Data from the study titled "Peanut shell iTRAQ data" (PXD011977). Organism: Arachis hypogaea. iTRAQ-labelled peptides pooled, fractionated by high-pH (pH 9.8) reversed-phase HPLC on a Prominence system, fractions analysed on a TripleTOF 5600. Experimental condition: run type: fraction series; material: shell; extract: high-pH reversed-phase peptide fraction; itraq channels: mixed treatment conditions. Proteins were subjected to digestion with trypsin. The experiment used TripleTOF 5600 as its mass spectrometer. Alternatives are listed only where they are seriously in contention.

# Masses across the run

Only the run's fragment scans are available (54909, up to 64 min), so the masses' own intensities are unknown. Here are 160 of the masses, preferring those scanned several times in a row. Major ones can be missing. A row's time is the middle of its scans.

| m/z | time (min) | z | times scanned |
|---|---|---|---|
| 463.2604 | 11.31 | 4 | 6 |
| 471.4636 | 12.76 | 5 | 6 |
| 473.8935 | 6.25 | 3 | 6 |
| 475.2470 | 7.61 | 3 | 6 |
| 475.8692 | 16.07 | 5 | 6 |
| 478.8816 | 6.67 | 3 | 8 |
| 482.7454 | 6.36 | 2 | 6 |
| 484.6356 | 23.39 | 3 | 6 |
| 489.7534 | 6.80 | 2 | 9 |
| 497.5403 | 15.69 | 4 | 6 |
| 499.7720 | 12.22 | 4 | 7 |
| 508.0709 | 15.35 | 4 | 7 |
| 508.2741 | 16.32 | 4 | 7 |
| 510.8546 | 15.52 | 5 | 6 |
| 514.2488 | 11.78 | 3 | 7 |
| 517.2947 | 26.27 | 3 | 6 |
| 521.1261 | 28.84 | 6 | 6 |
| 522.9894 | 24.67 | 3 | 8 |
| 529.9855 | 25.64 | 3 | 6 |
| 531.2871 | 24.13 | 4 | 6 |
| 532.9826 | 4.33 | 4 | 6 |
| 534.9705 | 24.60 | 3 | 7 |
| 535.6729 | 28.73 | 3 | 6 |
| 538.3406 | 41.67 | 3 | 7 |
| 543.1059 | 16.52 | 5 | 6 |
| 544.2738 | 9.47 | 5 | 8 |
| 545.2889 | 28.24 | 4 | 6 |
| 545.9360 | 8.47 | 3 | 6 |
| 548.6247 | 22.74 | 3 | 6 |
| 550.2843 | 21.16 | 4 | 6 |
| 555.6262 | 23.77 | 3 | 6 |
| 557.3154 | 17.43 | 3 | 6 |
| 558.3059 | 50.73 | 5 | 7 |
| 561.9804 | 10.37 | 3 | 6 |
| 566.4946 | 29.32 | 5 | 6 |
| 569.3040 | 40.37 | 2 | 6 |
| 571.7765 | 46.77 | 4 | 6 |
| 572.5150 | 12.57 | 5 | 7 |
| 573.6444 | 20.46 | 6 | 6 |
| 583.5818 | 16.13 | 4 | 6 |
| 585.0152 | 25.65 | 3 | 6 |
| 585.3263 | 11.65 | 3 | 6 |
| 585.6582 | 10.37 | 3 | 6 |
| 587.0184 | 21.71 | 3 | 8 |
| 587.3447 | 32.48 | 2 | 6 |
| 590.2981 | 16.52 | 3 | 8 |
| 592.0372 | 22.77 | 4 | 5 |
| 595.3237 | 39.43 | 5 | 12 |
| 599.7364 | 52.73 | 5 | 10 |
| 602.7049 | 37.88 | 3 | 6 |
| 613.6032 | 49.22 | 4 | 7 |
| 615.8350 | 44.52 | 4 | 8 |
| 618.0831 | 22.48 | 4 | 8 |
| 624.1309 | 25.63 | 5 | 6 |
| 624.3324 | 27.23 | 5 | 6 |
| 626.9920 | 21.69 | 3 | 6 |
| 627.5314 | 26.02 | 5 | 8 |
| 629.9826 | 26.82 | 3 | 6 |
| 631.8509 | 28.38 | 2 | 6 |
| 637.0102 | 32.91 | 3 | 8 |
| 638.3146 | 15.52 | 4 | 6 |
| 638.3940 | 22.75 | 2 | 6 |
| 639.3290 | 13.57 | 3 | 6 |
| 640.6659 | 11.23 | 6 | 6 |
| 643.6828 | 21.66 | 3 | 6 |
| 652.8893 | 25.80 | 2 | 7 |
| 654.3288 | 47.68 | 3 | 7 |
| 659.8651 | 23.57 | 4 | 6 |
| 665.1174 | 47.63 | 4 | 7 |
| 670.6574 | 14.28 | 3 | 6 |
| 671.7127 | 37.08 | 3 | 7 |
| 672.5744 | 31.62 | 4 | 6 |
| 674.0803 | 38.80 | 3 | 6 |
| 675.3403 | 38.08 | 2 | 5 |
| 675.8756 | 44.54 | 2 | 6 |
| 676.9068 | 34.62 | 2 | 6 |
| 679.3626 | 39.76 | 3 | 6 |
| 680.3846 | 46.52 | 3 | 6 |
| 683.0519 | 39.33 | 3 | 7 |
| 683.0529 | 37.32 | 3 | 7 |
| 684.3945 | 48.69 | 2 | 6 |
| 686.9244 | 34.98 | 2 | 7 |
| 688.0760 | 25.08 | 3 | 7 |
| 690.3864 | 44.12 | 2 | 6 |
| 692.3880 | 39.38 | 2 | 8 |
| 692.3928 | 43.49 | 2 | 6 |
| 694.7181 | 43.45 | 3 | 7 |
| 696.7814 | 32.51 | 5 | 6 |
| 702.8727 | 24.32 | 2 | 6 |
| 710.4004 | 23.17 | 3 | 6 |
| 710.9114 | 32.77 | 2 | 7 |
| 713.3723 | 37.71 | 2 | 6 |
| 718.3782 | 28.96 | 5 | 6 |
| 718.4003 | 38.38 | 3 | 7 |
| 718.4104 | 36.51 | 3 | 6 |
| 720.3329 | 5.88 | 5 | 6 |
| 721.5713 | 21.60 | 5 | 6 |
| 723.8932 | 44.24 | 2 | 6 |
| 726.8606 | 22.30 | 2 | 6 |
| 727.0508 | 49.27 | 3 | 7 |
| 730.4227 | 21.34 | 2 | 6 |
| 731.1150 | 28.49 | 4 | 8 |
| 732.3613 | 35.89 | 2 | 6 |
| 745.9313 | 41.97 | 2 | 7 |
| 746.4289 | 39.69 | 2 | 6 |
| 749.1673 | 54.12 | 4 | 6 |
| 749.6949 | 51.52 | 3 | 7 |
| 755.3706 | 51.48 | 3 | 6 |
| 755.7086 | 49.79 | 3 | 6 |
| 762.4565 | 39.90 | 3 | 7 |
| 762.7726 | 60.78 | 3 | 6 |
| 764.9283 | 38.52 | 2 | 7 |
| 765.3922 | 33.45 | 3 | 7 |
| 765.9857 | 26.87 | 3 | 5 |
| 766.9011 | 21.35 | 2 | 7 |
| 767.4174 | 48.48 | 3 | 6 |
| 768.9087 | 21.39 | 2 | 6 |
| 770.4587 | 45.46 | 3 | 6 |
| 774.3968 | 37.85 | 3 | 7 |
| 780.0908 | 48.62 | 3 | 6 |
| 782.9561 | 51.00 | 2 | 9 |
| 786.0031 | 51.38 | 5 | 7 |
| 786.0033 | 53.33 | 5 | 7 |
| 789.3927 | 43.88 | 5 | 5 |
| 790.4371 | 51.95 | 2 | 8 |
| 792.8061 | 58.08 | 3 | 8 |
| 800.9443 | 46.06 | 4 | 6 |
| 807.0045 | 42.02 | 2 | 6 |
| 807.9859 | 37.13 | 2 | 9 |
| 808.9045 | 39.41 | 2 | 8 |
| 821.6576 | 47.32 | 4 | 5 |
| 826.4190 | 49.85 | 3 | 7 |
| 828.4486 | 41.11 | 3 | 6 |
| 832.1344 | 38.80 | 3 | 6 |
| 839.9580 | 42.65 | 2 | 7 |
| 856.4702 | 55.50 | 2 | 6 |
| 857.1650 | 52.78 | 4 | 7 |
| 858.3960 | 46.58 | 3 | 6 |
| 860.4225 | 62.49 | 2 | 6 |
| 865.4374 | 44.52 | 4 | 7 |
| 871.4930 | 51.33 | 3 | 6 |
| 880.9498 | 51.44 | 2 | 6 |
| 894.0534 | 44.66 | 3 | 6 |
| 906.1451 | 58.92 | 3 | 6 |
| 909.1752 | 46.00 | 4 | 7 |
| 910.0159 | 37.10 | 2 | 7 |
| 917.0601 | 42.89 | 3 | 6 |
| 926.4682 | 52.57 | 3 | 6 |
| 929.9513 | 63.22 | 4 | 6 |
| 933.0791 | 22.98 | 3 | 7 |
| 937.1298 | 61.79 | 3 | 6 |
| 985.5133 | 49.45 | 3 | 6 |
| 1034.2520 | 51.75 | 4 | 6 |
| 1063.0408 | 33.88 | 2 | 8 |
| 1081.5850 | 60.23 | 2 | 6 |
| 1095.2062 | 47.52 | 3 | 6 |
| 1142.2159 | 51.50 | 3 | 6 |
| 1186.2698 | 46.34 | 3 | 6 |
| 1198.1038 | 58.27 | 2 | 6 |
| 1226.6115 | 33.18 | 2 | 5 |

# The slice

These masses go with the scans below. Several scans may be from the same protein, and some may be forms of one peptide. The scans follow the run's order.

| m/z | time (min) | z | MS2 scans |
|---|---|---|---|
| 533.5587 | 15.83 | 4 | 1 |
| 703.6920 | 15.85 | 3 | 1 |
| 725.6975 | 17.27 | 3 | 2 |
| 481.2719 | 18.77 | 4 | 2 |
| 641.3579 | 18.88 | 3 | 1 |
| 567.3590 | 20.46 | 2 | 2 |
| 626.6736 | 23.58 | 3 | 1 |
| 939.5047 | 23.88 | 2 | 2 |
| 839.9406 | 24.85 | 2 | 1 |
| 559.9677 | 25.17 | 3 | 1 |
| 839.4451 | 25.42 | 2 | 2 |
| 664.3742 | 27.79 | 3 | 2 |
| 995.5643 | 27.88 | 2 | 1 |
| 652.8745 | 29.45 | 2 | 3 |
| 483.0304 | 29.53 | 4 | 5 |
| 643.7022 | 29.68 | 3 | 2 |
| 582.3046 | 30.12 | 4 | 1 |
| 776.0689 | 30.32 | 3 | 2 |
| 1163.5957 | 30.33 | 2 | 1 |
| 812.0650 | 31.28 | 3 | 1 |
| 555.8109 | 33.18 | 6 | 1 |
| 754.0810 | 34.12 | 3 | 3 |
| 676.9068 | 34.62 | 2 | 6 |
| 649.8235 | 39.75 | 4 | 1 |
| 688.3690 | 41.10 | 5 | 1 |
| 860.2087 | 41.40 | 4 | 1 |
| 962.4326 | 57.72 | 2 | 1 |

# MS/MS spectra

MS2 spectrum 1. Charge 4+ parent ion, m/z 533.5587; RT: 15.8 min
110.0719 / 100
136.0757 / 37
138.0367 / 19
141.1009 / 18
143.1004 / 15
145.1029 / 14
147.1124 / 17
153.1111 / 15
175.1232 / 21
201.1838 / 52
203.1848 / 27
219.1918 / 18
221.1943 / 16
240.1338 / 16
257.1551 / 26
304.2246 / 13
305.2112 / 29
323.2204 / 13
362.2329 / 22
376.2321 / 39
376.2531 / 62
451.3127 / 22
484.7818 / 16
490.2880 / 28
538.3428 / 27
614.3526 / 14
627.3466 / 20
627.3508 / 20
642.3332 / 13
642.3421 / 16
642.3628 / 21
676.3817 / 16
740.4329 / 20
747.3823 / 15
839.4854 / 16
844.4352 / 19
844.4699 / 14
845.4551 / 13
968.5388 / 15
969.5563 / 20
Possible sequences: {"(itraq8)-GQHIVEVMPQGISK(itraq8)": "probable, 90%"}
Fragment ions: 451.31 = y1, 538.34 = y2, 362.23 = b1, 490.29 = b2, 627.35 = b3, 740.43 = b4, 839.49 = b5, 968.54 = b6, 484.78 = b6++, 110.07 = Imm-H, 305.21 = intact tag

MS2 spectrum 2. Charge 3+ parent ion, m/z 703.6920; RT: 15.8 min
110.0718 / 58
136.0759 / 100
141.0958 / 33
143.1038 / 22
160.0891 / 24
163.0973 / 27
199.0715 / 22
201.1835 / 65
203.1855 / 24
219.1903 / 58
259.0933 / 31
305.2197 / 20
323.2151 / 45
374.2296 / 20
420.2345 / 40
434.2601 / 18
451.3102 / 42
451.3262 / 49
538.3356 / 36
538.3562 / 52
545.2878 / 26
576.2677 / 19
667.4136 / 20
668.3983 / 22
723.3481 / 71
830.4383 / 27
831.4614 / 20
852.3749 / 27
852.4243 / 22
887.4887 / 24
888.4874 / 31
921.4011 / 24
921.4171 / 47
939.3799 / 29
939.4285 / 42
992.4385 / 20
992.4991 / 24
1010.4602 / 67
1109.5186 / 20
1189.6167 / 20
Possible sequences: {"(itraq8)-DSSEESAVLGYESK(itraq8)": "confident, 99%"}
Fragment ions: 451.31 = y1, 538.36 = y2, 887.49 = y5, 420.23 = b1, 723.35 = b4, 852.37 = b5, 939.43 = b6, 1010.46 = b7, 1109.52 = b8, 921.42 = b6-H2O, 992.44 = b7-H2O, 136.08 = Imm-Y

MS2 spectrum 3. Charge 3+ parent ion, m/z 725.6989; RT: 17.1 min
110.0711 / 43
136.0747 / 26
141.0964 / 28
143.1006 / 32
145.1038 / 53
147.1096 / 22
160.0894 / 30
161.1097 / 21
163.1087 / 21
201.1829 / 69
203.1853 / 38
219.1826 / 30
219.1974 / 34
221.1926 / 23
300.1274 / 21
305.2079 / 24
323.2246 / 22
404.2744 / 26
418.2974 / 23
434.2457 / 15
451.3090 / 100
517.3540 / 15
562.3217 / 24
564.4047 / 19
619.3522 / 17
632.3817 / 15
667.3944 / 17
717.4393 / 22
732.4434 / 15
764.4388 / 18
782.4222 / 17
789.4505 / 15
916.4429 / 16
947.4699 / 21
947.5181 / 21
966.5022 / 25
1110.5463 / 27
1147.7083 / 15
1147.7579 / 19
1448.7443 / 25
Possible sequences: {"(itraq8)-EANAYLNEEVDDGK(itraq8)": "possible, 55%", "(itraq8)-RGNYNC(cam)GRC(cam)GQPK(itraq8)": "unlikely, 10%"}
Fragment ions, taking the likeliest candidate: 966.50 = b6, 136.07 = Imm-Y

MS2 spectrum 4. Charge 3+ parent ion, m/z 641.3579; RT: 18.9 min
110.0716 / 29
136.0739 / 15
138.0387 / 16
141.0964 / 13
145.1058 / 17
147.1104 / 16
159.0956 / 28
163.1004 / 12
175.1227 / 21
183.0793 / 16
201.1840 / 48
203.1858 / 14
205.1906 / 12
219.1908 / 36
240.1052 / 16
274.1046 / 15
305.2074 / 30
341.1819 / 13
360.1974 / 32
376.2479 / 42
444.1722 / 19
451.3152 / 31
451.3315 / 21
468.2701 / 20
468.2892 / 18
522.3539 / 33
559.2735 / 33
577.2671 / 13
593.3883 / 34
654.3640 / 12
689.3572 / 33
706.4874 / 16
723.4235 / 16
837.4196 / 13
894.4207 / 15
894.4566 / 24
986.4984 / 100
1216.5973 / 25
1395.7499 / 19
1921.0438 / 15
Possible sequences: {"(itraq8)-APHGGFDMVIAAK(itraq8)": "confident, 99%"}
Fragment ions: 451.32 = y1, 522.35 = y2, 593.39 = y3, 706.49 = y4, 376.25 = b1, 986.50 = b7, 559.27 = b8++, 1216.60 = b9, 110.07 = Imm-H

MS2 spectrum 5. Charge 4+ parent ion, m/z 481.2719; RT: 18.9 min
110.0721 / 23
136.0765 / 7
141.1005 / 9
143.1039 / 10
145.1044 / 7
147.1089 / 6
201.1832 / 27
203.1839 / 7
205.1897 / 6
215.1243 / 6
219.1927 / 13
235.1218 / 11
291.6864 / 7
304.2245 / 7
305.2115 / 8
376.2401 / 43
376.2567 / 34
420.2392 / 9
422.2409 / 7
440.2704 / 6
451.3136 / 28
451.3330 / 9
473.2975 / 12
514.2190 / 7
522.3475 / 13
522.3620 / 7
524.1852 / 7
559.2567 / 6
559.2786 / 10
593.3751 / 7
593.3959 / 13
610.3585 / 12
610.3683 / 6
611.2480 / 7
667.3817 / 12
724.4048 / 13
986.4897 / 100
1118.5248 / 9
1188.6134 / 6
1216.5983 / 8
Same neutral mass as scan 4, in a different charge state and at about the same time. Shared peaks include that scan's b1, b7, b8++, b9, y1, y2 and y3.
Possible sequences: {"(itraq8)-APHGGFDMVIAAK(itraq8)": "confident, 99%"}
Fragment ions: 451.31 = y1, 522.36 = y2, 593.40 = y3, 376.26 = b1, 473.30 = b2, 610.36 = b3, 667.38 = b4, 724.40 = b5, 986.49 = b7, 559.28 = b8++, 1216.60 = b9, 1188.61 = a9, 110.07 = Imm-H, 305.21 = intact tag

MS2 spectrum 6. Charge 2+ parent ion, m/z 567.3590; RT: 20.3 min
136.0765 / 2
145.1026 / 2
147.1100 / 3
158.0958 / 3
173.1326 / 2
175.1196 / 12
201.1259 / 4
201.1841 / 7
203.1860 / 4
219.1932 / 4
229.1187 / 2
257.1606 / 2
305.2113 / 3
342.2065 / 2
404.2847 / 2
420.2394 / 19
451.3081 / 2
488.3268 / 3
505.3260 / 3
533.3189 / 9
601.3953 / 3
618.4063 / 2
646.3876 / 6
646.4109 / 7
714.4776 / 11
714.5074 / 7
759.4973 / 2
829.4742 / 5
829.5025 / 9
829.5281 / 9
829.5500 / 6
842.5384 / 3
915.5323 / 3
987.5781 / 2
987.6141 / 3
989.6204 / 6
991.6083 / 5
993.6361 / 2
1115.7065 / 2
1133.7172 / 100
Possible sequences: {"(itraq8)-DLILTVR": "probable, 90%", "(itraq8)-DILITVR": "unlikely, 10%"}
Fragment ions, taking the likeliest candidate: 175.12 = y1, 488.33 = y4, 601.40 = y5, 714.48 = y6, 420.24 = b1, 533.32 = b2, 646.41 = b3, 759.50 = b4, 257.16 = y2-NH3, 842.54 = b5-H2O, 505.33 = a2, 618.41 = a3, 1133.72 = precursor, 305.21 = intact tag

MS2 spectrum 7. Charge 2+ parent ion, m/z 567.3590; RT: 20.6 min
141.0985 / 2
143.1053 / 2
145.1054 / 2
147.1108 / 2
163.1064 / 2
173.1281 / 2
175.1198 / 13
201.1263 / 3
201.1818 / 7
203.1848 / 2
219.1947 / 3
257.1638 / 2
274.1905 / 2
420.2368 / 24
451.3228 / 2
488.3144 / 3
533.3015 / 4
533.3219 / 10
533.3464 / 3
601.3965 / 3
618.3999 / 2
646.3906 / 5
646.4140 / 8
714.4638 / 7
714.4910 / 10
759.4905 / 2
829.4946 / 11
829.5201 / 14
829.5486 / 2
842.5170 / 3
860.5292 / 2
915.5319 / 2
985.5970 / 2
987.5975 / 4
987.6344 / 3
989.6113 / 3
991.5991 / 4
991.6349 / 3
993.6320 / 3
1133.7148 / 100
The same precursor as scan 6 and at about the same time. The peaks in common include that scan's b1, b2, b3, b4, y1, y4, y5 and y6.
Possible sequences: {"(itraq8)-DLILTVR": "probable, 90%", "(itraq8)-DILITVR": "unlikely, 10%"}
Fragment ions, taking the likeliest candidate: 175.12 = y1, 274.19 = y2, 488.31 = y4, 601.40 = y5, 714.49 = y6, 420.24 = b1, 533.32 = b2, 646.41 = b3, 759.49 = b4, 860.53 = b5, 257.16 = y2-NH3, 842.52 = b5-H2O, 1133.71 = precursor

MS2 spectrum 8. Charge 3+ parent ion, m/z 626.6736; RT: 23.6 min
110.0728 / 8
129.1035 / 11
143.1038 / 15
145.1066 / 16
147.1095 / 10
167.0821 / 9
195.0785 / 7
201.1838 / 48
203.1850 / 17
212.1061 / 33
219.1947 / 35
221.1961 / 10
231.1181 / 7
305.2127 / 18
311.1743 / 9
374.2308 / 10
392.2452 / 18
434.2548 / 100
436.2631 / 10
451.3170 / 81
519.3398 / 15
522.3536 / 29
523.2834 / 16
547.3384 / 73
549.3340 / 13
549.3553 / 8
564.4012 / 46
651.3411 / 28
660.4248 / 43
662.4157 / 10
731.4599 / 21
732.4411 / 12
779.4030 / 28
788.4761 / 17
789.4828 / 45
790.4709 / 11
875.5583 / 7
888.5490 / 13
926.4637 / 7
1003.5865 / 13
Possible sequences: {"(itraq8)-SMQQFTESLAK(itraq8)": "confident, 99%"}
Fragment ions: 451.32 = y1, 522.35 = y2, 392.25 = b1, 523.28 = b2, 651.34 = b3, 779.40 = b4, 926.46 = b5, 305.21 = intact tag

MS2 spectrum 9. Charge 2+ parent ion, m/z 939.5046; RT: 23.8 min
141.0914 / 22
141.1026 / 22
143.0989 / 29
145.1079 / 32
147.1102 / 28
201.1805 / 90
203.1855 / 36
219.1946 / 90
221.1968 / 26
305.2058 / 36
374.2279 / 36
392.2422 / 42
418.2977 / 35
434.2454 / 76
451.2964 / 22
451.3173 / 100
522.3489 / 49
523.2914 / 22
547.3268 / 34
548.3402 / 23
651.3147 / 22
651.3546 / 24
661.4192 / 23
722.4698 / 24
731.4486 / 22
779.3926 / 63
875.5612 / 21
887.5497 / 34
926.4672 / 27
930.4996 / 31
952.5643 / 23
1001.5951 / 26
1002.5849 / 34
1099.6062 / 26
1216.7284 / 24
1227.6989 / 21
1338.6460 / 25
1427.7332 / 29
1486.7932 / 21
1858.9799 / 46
The same neutral mass as scan 8, in a different charge state and at about the same time. Shared peaks include that scan's b1, b2, b3, b4, b5, y1 and y2.
Possible sequences: {"(itraq8)-SMQQFTESLAK(itraq8)": "confident, 99%"}
Fragment ions: 451.32 = y1, 522.35 = y2, 722.47 = y4, 952.56 = y6, 1227.70 = y8, 1486.79 = y10, 392.24 = b1, 523.29 = b2, 651.35 = b3, 779.39 = b4, 926.47 = b5, 1427.73 = b10, 1338.65 = b9-H2O, 930.50 = precursor-H2O++

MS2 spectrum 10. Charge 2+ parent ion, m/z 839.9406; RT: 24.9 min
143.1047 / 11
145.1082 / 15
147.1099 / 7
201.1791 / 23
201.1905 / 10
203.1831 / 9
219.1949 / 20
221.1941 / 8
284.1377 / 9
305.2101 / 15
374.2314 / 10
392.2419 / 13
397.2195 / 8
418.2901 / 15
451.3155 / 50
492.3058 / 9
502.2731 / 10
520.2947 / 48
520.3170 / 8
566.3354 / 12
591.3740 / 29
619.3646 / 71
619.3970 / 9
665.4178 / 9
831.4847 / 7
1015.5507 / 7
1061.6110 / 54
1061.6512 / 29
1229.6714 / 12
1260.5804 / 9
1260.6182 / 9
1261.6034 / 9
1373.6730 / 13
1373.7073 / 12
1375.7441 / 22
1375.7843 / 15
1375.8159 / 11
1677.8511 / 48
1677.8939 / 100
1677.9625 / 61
Possible sequences: {"(itraq8)-LTIEEEIENQR at M+1": "unlikely, 20%", "(itraq8)-NFSSQSGTDK(itraq8)": "unlikely, 10%"}
Fragment ions, taking the likeliest candidate: 1260.62 = y10, 418.29 = b1, 1375.74 = b9, 1677.89 = precursor, 305.21 = intact tag

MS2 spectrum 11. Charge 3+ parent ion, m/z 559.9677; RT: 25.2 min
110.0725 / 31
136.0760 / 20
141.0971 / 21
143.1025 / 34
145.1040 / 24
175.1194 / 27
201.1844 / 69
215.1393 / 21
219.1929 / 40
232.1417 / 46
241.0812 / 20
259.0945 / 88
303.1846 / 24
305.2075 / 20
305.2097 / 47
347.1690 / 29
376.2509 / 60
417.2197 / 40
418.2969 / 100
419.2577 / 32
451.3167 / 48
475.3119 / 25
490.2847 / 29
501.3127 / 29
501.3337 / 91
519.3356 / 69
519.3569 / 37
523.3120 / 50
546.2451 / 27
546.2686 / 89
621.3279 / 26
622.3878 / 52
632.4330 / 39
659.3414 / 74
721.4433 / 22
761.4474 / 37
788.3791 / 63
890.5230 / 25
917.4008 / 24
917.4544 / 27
Possible sequences: {"(itraq8)-LTIEEEIENQR": "confident, 99%"}
Fragment ions: 175.12 = y1, 417.22 = y3, 546.27 = y4, 659.34 = y5, 788.38 = y6, 418.30 = b1, 519.34 = b2, 632.43 = b3, 890.52 = b5, 501.33 = b2-H2O

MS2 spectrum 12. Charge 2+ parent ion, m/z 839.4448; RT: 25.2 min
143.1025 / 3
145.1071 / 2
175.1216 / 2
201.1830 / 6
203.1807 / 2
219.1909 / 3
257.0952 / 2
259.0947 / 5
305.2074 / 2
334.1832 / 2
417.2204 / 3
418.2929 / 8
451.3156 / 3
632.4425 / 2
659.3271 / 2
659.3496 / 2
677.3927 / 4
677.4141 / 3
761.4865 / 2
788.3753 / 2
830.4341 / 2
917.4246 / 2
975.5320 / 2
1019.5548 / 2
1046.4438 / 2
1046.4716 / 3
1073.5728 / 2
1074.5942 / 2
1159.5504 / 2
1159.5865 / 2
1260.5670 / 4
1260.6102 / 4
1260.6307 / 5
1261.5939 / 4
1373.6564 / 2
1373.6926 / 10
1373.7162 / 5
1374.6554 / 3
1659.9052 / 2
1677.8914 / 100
Same neutral mass as scan 11, at another charge and at about the same time. Recurring here: that scan's b1, y1, y3, y5 and y6.
Possible sequences: {"(itraq8)-LTIEEEIENQR": "probable, 90%"}
Fragment ions: 175.12 = y1, 417.22 = y3, 659.35 = y5, 788.38 = y6, 917.42 = y7, 1046.47 = y8, 1159.55 = y9, 1260.61 = y10, 418.29 = b1, 1019.55 = b6, 830.43 = precursor-H2O++, 1677.89 = precursor

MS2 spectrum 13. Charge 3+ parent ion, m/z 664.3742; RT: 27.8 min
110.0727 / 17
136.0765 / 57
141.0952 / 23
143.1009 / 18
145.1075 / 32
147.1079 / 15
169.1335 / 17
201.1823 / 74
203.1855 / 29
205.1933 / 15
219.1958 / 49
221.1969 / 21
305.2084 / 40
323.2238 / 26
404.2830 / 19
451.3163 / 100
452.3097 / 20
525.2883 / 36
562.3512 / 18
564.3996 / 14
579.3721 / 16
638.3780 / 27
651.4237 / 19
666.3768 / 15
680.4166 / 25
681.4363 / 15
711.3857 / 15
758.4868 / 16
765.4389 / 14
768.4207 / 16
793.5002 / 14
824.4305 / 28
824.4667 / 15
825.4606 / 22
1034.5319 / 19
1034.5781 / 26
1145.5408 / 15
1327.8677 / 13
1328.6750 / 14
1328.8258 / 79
Possible sequences: {"(itraq8)-YGIEGPIYLTQK(itraq8) at M+1": "confident, 99%"}
Fragment ions: 451.32 = y1, 579.37 = y2, 680.42 = y3, 793.50 = y4, 525.29 = b2, 638.38 = b3, 824.43 = b5, 1034.58 = b7, 562.35 = y2-NH3, 136.08 = Imm-Y, 305.21 = intact tag

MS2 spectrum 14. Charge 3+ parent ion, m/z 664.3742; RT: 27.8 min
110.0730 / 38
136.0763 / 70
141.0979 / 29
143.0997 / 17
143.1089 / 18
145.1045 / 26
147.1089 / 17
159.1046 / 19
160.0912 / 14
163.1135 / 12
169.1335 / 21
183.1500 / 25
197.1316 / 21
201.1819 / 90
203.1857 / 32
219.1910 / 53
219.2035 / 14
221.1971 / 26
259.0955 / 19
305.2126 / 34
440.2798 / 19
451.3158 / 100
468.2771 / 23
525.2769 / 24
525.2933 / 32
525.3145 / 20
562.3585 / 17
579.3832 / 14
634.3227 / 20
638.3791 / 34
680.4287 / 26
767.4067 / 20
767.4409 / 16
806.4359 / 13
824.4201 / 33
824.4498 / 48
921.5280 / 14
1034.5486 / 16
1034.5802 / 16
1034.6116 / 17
Possible sequences: {"(itraq8)-YGIEGPIYLTQK(itraq8) at M+1": "confident, 99%"}
Fragment ions: 451.32 = y1, 579.38 = y2, 680.43 = y3, 468.28 = b1, 525.29 = b2, 638.38 = b3, 824.45 = b5, 1034.58 = b7, 562.36 = y2-NH3, 806.44 = b5-H2O, 440.28 = a1, 136.08 = Imm-Y, 305.21 = intact tag

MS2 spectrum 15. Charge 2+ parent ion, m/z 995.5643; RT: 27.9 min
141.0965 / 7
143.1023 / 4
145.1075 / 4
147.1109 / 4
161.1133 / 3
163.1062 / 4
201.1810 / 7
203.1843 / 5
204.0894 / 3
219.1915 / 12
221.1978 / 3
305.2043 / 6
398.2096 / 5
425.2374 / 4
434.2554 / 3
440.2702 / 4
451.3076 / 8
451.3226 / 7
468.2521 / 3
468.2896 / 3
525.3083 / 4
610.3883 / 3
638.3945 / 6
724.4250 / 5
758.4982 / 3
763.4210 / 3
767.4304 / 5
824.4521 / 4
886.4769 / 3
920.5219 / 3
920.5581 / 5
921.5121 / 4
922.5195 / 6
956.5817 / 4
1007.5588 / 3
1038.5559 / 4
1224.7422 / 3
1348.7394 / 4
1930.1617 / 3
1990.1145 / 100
Possible sequences: {"(itraq8)-YGIEGPIYLTQK(itraq8)": "probable, 90%"}
Fragment ions: 451.32 = y1, 956.58 = y5, 525.31 = b2, 638.39 = b3, 767.43 = b4, 824.45 = b5, 921.51 = b6, 610.39 = a3

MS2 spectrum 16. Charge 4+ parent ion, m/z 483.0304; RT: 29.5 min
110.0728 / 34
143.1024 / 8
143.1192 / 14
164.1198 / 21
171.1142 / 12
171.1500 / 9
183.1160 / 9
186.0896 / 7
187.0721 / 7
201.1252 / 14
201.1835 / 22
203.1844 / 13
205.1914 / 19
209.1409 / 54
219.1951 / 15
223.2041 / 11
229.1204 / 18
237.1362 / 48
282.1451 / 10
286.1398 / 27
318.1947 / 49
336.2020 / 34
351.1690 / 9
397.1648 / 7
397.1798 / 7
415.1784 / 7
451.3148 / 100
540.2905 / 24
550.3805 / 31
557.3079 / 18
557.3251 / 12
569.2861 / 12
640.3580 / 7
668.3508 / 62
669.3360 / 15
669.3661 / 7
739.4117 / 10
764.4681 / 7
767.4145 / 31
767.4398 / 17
Possible sequences: {"HVVFGQVVEGLDVVK(itraq8)": "confident, 99%"}
Fragment ions: 451.31 = y1, 550.38 = y2, 764.47 = y4, 237.14 = b2, 336.20 = b3, 540.29 = b5, 668.35 = b6, 767.41 = b7, 318.19 = b3-H2O, 209.14 = a2, 187.07 = EG internal, 286.14 = VEG internal, 415.18 = EGLD internal, 110.07 = Imm-H

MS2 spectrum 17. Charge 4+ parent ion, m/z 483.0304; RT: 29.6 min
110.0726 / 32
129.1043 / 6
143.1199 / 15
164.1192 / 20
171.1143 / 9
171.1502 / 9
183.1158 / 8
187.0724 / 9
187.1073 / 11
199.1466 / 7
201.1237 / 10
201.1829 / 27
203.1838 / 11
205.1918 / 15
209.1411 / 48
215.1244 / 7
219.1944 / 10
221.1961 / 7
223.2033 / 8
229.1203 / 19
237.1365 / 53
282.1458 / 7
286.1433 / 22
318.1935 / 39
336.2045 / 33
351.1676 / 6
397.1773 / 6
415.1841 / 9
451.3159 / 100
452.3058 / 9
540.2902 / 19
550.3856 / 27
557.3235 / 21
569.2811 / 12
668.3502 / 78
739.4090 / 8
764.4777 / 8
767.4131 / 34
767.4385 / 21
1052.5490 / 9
Same precursor as scan 16 and at about the same time. The peaks in common include scan 16's b2, b3, b5, b6, b7, y1, y2 and y4.
Possible sequences: {"HVVFGQVVEGLDVVK(itraq8)": "confident, 99%"}
Fragment ions: 451.32 = y1, 550.39 = y2, 764.48 = y4, 237.14 = b2, 336.20 = b3, 540.29 = b5, 668.35 = b6, 767.41 = b7, 1052.55 = b10, 318.19 = b3-H2O, 209.14 = a2, 187.07 = EG internal, 415.18 = EGLD internal, 110.07 = Imm-H

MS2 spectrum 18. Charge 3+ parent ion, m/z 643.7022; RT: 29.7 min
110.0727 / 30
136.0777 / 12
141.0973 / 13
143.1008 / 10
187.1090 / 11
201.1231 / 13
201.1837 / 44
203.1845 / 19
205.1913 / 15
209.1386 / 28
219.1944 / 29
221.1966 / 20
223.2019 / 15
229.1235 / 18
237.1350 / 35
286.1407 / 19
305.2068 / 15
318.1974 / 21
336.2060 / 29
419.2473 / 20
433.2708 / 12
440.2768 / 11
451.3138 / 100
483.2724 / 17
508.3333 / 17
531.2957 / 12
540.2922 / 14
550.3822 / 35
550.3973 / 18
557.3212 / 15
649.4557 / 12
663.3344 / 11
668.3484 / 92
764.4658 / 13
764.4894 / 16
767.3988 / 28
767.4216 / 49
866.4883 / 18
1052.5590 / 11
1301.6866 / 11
The same neutral mass as scan 16, at another charge and at about the same time. The peaks in common include that scan's b2, b3, b5, b6, b7, y1 and y2.
Possible sequences: {"HVVFGQVVEGLDVVK(itraq8)": "confident, 99%"}
Fragment ions: 451.31 = y1, 550.38 = y2, 649.46 = y3, 764.49 = y4, 237.14 = b2, 336.21 = b3, 483.27 = b4, 540.29 = b5, 668.35 = b6, 767.42 = b7, 866.49 = b8, 1052.56 = b10, 318.20 = b3-H2O, 209.14 = a2, 286.14 = VEG internal, 110.07 = Imm-H

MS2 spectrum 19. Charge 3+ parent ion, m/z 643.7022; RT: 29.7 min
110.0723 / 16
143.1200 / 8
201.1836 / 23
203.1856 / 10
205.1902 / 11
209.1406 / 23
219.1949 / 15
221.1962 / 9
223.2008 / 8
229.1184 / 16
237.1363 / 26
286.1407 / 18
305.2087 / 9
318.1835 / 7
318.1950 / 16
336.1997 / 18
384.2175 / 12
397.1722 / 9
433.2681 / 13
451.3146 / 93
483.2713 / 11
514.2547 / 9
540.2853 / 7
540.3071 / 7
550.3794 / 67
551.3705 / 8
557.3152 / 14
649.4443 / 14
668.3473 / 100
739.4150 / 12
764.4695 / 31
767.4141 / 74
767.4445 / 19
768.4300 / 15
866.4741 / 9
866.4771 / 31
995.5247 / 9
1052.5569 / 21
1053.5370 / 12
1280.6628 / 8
Same precursor as scan 18 and at about the same time. The peaks in common include scan 18's b5, b6, b7, b8, b10, y1, y2 and y3.
Possible sequences: {"HVVFGQVVEGLDVVK(itraq8)": "confident, 99%"}
Fragment ions: 451.31 = y1, 550.38 = y2, 649.44 = y3, 764.47 = y4, 237.14 = b2, 336.20 = b3, 483.27 = b4, 540.29 = b5, 668.35 = b6, 767.41 = b7, 384.22 = b7++, 866.48 = b8, 995.52 = b9, 1052.56 = b10, 1280.66 = b12, 318.20 = b3-H2O, 209.14 = a2, 739.42 = a7, 229.12 = VE internal, 110.07 = Imm-H, 305.21 = intact tag

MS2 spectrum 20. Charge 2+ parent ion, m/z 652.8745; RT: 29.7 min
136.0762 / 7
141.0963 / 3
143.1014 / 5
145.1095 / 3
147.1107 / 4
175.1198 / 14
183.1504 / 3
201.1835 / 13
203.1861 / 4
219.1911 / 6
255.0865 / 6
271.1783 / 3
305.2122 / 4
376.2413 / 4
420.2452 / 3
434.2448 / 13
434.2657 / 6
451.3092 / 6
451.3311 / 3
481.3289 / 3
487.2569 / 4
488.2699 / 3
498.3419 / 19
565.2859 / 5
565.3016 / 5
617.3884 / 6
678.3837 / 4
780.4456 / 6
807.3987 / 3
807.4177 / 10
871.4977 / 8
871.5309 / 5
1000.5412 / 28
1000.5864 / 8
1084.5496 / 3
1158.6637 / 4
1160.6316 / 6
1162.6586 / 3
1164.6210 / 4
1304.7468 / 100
Possible sequences: {"(itraq8)-EMLEPLLR": "confident, 99%"}
Fragment ions: 175.12 = y1, 498.34 = y4, 871.50 = y7, 565.30 = b2, 678.38 = b3, 807.42 = b4, 271.18 = y2-NH3, 305.21 = intact tag

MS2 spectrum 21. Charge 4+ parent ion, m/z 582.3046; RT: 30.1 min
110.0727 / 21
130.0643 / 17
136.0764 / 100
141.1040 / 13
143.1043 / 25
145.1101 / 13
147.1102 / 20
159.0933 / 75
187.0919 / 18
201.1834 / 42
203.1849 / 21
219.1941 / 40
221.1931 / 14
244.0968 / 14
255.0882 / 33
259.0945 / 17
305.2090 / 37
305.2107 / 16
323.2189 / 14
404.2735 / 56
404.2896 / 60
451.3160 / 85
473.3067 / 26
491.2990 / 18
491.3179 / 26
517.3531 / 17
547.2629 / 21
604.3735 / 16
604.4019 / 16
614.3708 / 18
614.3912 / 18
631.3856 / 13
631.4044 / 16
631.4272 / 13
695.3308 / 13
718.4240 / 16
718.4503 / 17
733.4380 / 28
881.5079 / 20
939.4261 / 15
Possible sequences: {"(itraq8)-VLNSYWVNEDSTYK(itraq8)": "probable, 90%"}
Fragment ions: 451.32 = y1, 614.39 = y2, 404.27 = b1, 631.40 = b3, 718.45 = b4, 881.51 = b5, 136.08 = Imm-Y, 159.09 = Imm-W, 305.21 = intact tag

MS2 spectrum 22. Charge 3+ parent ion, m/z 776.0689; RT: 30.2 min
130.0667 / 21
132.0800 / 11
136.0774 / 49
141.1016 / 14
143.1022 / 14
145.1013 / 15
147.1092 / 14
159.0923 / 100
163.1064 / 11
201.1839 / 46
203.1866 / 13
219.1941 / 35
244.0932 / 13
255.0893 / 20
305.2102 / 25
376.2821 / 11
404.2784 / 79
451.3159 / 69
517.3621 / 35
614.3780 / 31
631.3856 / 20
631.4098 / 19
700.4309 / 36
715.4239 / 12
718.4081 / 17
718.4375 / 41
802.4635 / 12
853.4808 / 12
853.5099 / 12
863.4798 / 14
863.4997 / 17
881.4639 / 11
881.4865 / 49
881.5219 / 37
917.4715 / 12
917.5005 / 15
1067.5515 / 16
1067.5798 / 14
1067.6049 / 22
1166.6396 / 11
The same neutral mass as scan 21, in a different charge state and at about the same time. Recurring here: that scan's b1, b3, b4, y1 and y2.
Possible sequences: {"(itraq8)-VLNSYWVNEDSTYK(itraq8)": "confident, 99%"}
Fragment ions: 451.32 = y1, 614.38 = y2, 715.42 = y3, 802.46 = y4, 917.47 = y5, 404.28 = b1, 517.36 = b2, 631.41 = b3, 718.44 = b4, 881.49 = b5, 1067.58 = b6, 1166.64 = b7, 700.43 = b4-H2O, 863.50 = b5-H2O, 376.28 = a1, 853.51 = a5, 244.09 = NE internal, 136.08 = Imm-Y, 159.09 = Imm-W, 305.21 = intact tag

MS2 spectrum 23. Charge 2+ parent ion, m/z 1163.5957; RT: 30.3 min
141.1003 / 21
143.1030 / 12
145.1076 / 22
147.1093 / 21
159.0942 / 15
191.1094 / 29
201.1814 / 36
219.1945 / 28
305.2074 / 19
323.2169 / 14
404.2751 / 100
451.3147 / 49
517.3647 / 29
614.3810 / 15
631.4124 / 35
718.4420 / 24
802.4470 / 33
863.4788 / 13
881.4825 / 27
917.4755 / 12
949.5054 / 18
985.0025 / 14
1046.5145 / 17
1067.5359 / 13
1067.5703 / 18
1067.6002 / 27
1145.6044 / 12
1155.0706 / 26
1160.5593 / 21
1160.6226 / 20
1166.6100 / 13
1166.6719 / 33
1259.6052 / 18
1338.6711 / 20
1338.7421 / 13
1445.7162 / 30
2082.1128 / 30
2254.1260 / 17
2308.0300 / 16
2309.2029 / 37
Same neutral mass as scan 22, in a different charge state and at about the same time. The peaks in common include scan 22's b3, b4, b5, b6, y1, y2, y4 and y5.
Possible sequences: {"(itraq8)-VLNSYWVNEDSTYK(itraq8)": "confident, 99%"}
Fragment ions: 451.31 = y1, 614.38 = y2, 802.45 = y4, 917.48 = y5, 1046.51 = y6, 1160.56 = y7, 1445.72 = y9, 404.28 = b1, 517.36 = b2, 631.41 = b3, 718.44 = b4, 881.48 = b5, 1067.57 = b6, 1166.67 = b7, 863.48 = b5-H2O, 1155.07 = precursor-NH3++, 159.09 = Imm-W

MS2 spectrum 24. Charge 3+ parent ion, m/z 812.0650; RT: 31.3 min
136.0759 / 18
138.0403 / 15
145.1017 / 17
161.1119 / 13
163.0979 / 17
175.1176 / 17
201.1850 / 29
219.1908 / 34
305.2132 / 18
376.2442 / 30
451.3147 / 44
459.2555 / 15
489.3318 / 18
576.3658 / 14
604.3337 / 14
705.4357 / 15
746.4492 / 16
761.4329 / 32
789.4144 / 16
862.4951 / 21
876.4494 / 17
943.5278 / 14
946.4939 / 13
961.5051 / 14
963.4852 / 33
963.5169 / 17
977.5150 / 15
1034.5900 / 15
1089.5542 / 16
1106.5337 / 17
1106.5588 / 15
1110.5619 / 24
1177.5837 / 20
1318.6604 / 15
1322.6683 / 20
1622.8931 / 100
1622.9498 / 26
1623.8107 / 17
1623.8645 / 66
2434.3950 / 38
Possible sequences: {"(itraq8)-ALSGQTDEAFFSSNASALASR": "confident, 99%"}
Fragment ions: 175.12 = y1, 604.33 = y6, 789.41 = y8, 876.45 = y9, 963.49 = y10, 1110.56 = y11, 376.24 = b1, 489.33 = b2, 576.37 = b3, 761.43 = b5, 862.50 = b6, 977.52 = b7, 1106.56 = b8, 1177.58 = b9, 1089.55 = b8-NH3, 305.21 = intact tag

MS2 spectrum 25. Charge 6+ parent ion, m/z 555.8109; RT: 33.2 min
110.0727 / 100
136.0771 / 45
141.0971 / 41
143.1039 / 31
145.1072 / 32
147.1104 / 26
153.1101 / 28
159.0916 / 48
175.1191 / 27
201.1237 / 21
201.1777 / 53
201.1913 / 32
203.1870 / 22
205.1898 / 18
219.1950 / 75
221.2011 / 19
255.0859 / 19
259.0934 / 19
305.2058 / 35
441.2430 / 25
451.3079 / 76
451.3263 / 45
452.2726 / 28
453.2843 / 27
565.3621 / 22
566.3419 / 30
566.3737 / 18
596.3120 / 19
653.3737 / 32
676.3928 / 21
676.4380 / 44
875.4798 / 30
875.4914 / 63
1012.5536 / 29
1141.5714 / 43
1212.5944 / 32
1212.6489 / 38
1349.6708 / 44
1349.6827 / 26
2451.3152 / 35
Possible sequences: {"(itraq8)-GRLEDHEAHLENK(itraq8)IEALLSDK(itraq8)": "probable, 90%"}
Fragment ions: 451.33 = y1, 566.34 = y2, 653.37 = y3, 875.49 = b5, 1012.55 = b6, 1141.57 = b7, 1212.65 = b8, 1349.68 = b9, 2451.32 = b16, 676.39 = ENK(itraq8) internal, 110.07 = Imm-H

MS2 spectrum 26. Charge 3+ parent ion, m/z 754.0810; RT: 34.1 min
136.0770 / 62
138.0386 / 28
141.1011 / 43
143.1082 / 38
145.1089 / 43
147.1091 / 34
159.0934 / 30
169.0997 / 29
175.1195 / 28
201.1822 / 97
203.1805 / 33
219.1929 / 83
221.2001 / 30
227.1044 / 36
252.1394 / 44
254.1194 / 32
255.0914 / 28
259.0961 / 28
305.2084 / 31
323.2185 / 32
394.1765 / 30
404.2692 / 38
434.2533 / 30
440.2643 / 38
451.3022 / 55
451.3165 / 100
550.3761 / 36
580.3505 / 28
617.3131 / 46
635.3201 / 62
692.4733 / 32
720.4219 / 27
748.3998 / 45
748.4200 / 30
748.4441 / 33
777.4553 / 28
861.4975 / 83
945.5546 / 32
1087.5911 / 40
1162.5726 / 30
Possible sequences: unidentified

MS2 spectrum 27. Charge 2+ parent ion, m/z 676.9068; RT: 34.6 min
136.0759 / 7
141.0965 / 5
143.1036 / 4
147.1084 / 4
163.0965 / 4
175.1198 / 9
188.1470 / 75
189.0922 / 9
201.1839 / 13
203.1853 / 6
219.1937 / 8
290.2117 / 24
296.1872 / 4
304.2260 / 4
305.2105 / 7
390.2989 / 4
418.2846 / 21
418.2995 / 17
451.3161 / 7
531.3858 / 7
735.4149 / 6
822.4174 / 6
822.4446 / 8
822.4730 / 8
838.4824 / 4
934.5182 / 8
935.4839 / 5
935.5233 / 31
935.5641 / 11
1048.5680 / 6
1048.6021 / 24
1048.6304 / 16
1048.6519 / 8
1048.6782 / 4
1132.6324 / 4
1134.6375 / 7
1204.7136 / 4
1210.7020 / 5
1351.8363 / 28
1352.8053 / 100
Possible sequences: {"(itraq8)-LLSGYINIR": "confident, 99%"}
Fragment ions: 175.12 = y1, 735.41 = y6, 822.44 = y7, 935.52 = y8, 418.30 = b1, 531.39 = b2, 838.48 = b5, 1048.60 = b7-NH3, 390.30 = a1, 136.08 = Imm-Y, 305.21 = intact tag

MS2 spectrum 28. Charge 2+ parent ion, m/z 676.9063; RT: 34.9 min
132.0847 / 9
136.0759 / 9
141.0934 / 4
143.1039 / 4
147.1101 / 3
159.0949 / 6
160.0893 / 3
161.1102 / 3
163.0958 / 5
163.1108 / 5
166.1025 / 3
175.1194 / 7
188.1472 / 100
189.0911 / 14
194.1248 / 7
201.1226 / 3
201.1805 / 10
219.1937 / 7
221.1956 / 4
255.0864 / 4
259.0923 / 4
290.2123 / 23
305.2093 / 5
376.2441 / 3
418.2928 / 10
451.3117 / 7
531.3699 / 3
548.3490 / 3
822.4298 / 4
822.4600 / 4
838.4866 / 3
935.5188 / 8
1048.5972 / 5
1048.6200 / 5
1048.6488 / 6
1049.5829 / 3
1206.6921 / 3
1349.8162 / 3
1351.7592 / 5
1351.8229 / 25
Same precursor as scan 27 and at about the same time. The peaks in common include scan 27's b1, b5, y1, y7 and y8.
Possible sequences: {"(itraq8)-LLSGYINIR": "probable, 90%"}
Fragment ions: 175.12 = y1, 822.43 = y7, 935.52 = y8, 418.29 = b1, 531.37 = b2, 838.49 = b5, 1048.60 = b7-NH3, 136.08 = Imm-Y, 305.21 = intact tag

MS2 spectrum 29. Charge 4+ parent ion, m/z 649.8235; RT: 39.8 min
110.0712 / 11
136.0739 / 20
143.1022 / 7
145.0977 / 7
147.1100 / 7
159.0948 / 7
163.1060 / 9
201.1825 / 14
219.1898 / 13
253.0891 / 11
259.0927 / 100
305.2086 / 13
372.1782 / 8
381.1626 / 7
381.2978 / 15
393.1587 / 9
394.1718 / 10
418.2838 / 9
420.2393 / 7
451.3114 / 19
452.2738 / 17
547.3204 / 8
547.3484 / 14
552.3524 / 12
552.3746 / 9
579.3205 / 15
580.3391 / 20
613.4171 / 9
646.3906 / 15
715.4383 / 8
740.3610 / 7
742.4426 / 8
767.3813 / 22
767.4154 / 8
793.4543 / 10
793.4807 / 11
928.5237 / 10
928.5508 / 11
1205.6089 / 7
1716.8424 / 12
Possible sequences: {"(itraq8)-FQIDTETHDPLDIGMYQIR": "probable, 90%"}
Fragment ions: 579.32 = y4, 767.38 = y6, 1205.61 = y10, 452.27 = b1, 580.34 = b2, 1716.84 = b12, 552.35 = a2, 110.07 = Imm-H, 136.07 = Imm-Y, 305.21 = intact tag

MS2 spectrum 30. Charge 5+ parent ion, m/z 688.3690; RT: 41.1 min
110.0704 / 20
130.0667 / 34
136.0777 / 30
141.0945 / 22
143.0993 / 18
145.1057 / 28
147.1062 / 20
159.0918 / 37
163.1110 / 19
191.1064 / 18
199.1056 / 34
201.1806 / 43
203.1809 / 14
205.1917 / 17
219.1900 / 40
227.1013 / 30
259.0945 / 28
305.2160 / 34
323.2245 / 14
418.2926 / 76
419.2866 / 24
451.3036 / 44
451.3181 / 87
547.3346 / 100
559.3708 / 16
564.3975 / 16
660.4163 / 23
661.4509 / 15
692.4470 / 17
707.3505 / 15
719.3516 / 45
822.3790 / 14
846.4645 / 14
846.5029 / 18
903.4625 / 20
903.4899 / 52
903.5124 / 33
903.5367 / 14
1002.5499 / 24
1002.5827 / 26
Possible sequences: {"(itraq8)-LEIADGVIPEPLGGAHADPSWTSQQIK(itraq8)": "probable, 90%"}
Fragment ions: 451.32 = y1, 564.40 = y2, 692.45 = y3, 418.29 = b1, 547.33 = b2, 660.42 = b3, 846.50 = b5, 903.51 = b6, 1002.58 = b7, 110.07 = Imm-H, 159.09 = Imm-W

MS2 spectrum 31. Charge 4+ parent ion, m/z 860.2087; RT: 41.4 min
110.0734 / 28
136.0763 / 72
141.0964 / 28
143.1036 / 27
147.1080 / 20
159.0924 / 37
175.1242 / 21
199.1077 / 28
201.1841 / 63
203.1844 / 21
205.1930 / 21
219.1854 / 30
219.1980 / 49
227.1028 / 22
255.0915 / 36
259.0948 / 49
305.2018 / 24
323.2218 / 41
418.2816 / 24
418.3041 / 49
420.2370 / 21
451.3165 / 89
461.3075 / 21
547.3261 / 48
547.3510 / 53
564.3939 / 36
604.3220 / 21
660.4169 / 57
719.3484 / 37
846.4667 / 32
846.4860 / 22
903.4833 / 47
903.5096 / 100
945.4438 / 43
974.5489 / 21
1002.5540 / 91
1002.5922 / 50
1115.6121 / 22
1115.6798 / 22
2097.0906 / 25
The same neutral mass as scan 30, in a different charge state and at about the same time. Shared peaks include that scan's b3, b5, b6, b7, y1 and y2.
Possible sequences: {"(itraq8)-LEIADGVIPEPLGGAHADPSWTSQQIK(itraq8)": "probable, 90%"}
Fragment ions: 451.32 = y1, 564.39 = y2, 2097.09 = y17, 418.30 = b1, 660.42 = b3, 846.49 = b5, 903.51 = b6, 1002.59 = b7, 1115.68 = b8, 110.07 = Imm-H, 159.09 = Imm-W

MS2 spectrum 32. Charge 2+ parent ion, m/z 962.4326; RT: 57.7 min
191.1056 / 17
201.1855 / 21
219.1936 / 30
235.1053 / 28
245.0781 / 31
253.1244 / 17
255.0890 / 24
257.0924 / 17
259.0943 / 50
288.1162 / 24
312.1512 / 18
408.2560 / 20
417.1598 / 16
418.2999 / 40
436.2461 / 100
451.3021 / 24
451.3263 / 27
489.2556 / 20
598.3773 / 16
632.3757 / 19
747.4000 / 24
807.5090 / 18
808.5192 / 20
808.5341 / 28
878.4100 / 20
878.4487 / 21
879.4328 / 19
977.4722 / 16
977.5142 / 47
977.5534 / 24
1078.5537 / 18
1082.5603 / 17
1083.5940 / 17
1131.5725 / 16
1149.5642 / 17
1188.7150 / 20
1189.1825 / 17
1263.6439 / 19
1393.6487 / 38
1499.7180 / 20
Possible sequences: {"(itraq8)-MPVDMVTADEMFSF": "confident, 99%"}
Fragment ions: 436.25 = b1, 632.38 = b3, 747.40 = b4, 878.45 = b5, 977.51 = b6, 1078.55 = b7, 1393.65 = b10, 235.11 = y2-H2O, 1131.57 = b8-H2O, 408.26 = a1, 288.12 = TAD internal, 417.16 = TADE internal

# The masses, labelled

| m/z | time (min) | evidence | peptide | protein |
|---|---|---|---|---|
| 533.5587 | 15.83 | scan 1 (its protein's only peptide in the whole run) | (itraq8)-GQHIVEVMPQGISK(itraq8) | alpha,alpha-trehalose-phosphate synthase (UDP-forming) (A0A445D852) (rests on one peptide) |
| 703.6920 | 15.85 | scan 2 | (itraq8)-DSSEESAVLGYESK(itraq8) | a variant or close relative of accA1 |
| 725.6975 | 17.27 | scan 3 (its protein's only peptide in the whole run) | (itraq8)-EANAYLNEEVDDGK(itraq8) (uncertain) | Uncharacterized protein (A0A444XZR3), if the peptide is right (rests on one peptide) |
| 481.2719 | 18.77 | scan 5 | (itraq8)-APHGGFDMVIAAK(itraq8) | Riboflavin synthase (A0A445A635) |
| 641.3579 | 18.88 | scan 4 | (itraq8)-APHGGFDMVIAAK(itraq8) | Riboflavin synthase (A0A445A635) |
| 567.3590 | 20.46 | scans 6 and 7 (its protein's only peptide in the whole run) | (itraq8)-DLILTVR | acetate--CoA ligase (A0A444YRQ3) (rests on one peptide) |
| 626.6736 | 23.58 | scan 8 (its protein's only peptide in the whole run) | (itraq8)-SMQQFTESLAK(itraq8) | C2 domain-containing protein (A0A445C3B8) (rests on one peptide) |
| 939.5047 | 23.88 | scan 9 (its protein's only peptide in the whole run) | (itraq8)-SMQQFTESLAK(itraq8) | C2 domain-containing protein (A0A445C3B8) (rests on one peptide) |
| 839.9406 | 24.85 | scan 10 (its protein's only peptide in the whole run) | (itraq8)-LTIEEEIENQR at M+1 (only a guess) | C3H1-type domain-containing protein (A0A444YNC3), if the peptide is right (rests on one peptide) |
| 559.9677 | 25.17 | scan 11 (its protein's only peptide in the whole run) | (itraq8)-LTIEEEIENQR | C3H1-type domain-containing protein (A0A444YNC3) (rests on one peptide) |
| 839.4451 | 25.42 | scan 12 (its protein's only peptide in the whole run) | (itraq8)-LTIEEEIENQR | C3H1-type domain-containing protein (A0A444YNC3) (rests on one peptide) |
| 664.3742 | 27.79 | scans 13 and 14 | (itraq8)-YGIEGPIYLTQK(itraq8) at M+1 | Exosome complex exonuclease RRP44 homolog A (A0A444WWE1) |
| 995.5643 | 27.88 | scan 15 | (itraq8)-YGIEGPIYLTQK(itraq8) | Exosome complex exonuclease RRP44 homolog A (A0A444WWE1) |
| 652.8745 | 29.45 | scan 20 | (itraq8)-EMLEPLLR | Exosome complex exonuclease RRP44 homolog A (A0A444WWE1) |
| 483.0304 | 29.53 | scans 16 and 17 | HVVFGQVVEGLDVVK(itraq8) | CYC |
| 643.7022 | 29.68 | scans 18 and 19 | HVVFGQVVEGLDVVK(itraq8) | CYC |
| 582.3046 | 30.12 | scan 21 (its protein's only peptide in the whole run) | (itraq8)-VLNSYWVNEDSTYK(itraq8) | Ribosomal protein L15 (A0A444Z8Q2) (rests on one peptide) |
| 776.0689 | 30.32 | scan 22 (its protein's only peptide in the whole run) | (itraq8)-VLNSYWVNEDSTYK(itraq8) | Ribosomal protein L15 (A0A444Z8Q2) (rests on one peptide) |
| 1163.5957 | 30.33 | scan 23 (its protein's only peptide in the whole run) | (itraq8)-VLNSYWVNEDSTYK(itraq8) | Ribosomal protein L15 (A0A444Z8Q2) (rests on one peptide) |
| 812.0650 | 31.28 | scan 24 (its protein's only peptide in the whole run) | (itraq8)-ALSGQTDEAFFSSNASALASR | 5-methyltetrahydropteroyltriglutamate--homocysteine S-methyltransferase (A0A444X9V2) (rests on one peptide) |
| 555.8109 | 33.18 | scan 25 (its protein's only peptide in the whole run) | (itraq8)-GRLEDHEAHLENK(itraq8)IEALLSDK(itraq8) | Thioredoxin-like protein Clot (A0A444Y1T0) (rests on one peptide) |
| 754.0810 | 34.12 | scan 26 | unknown | - |
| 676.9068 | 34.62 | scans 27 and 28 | (itraq8)-LLSGYINIR | Riboflavin synthase (A0A445A635) |
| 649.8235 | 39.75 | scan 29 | (itraq8)-FQIDTETHDPLDIGMYQIR | Exosome complex exonuclease RRP44 homolog A (A0A444WWE1) |
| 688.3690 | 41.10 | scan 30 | (itraq8)-LEIADGVIPEPLGGAHADPSWTSQQIK(itraq8) | accA1 |
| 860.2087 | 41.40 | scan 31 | (itraq8)-LEIADGVIPEPLGGAHADPSWTSQQIK(itraq8) | accA1 |
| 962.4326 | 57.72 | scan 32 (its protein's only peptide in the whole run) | (itraq8)-MPVDMVTADEMFSF | Uncharacterized protein (A0A445EFC6) (rests on one peptide) |

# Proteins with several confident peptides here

- Scans 2, 30 and 31: 2 peptides of acetyl-CoA carboxytransferase (accA1, E6Y6R8) or of its close relatives.
- Scans 4, 5, 27 and 28: 2 peptides of Riboflavin synthase (Ahy_B03g067116, A0A445A635). These scans cover residues 99-111 and 276-284 of its 286 residues.
- Scans 13, 14, 15, 20 and 29: 3 peptides of Exosome complex exonuclease RRP44 homolog A (Ahy_B10g100357, A0A444WWE1). These scans cover residues 664-682, 722-729 and 894-905 of its 958 residues.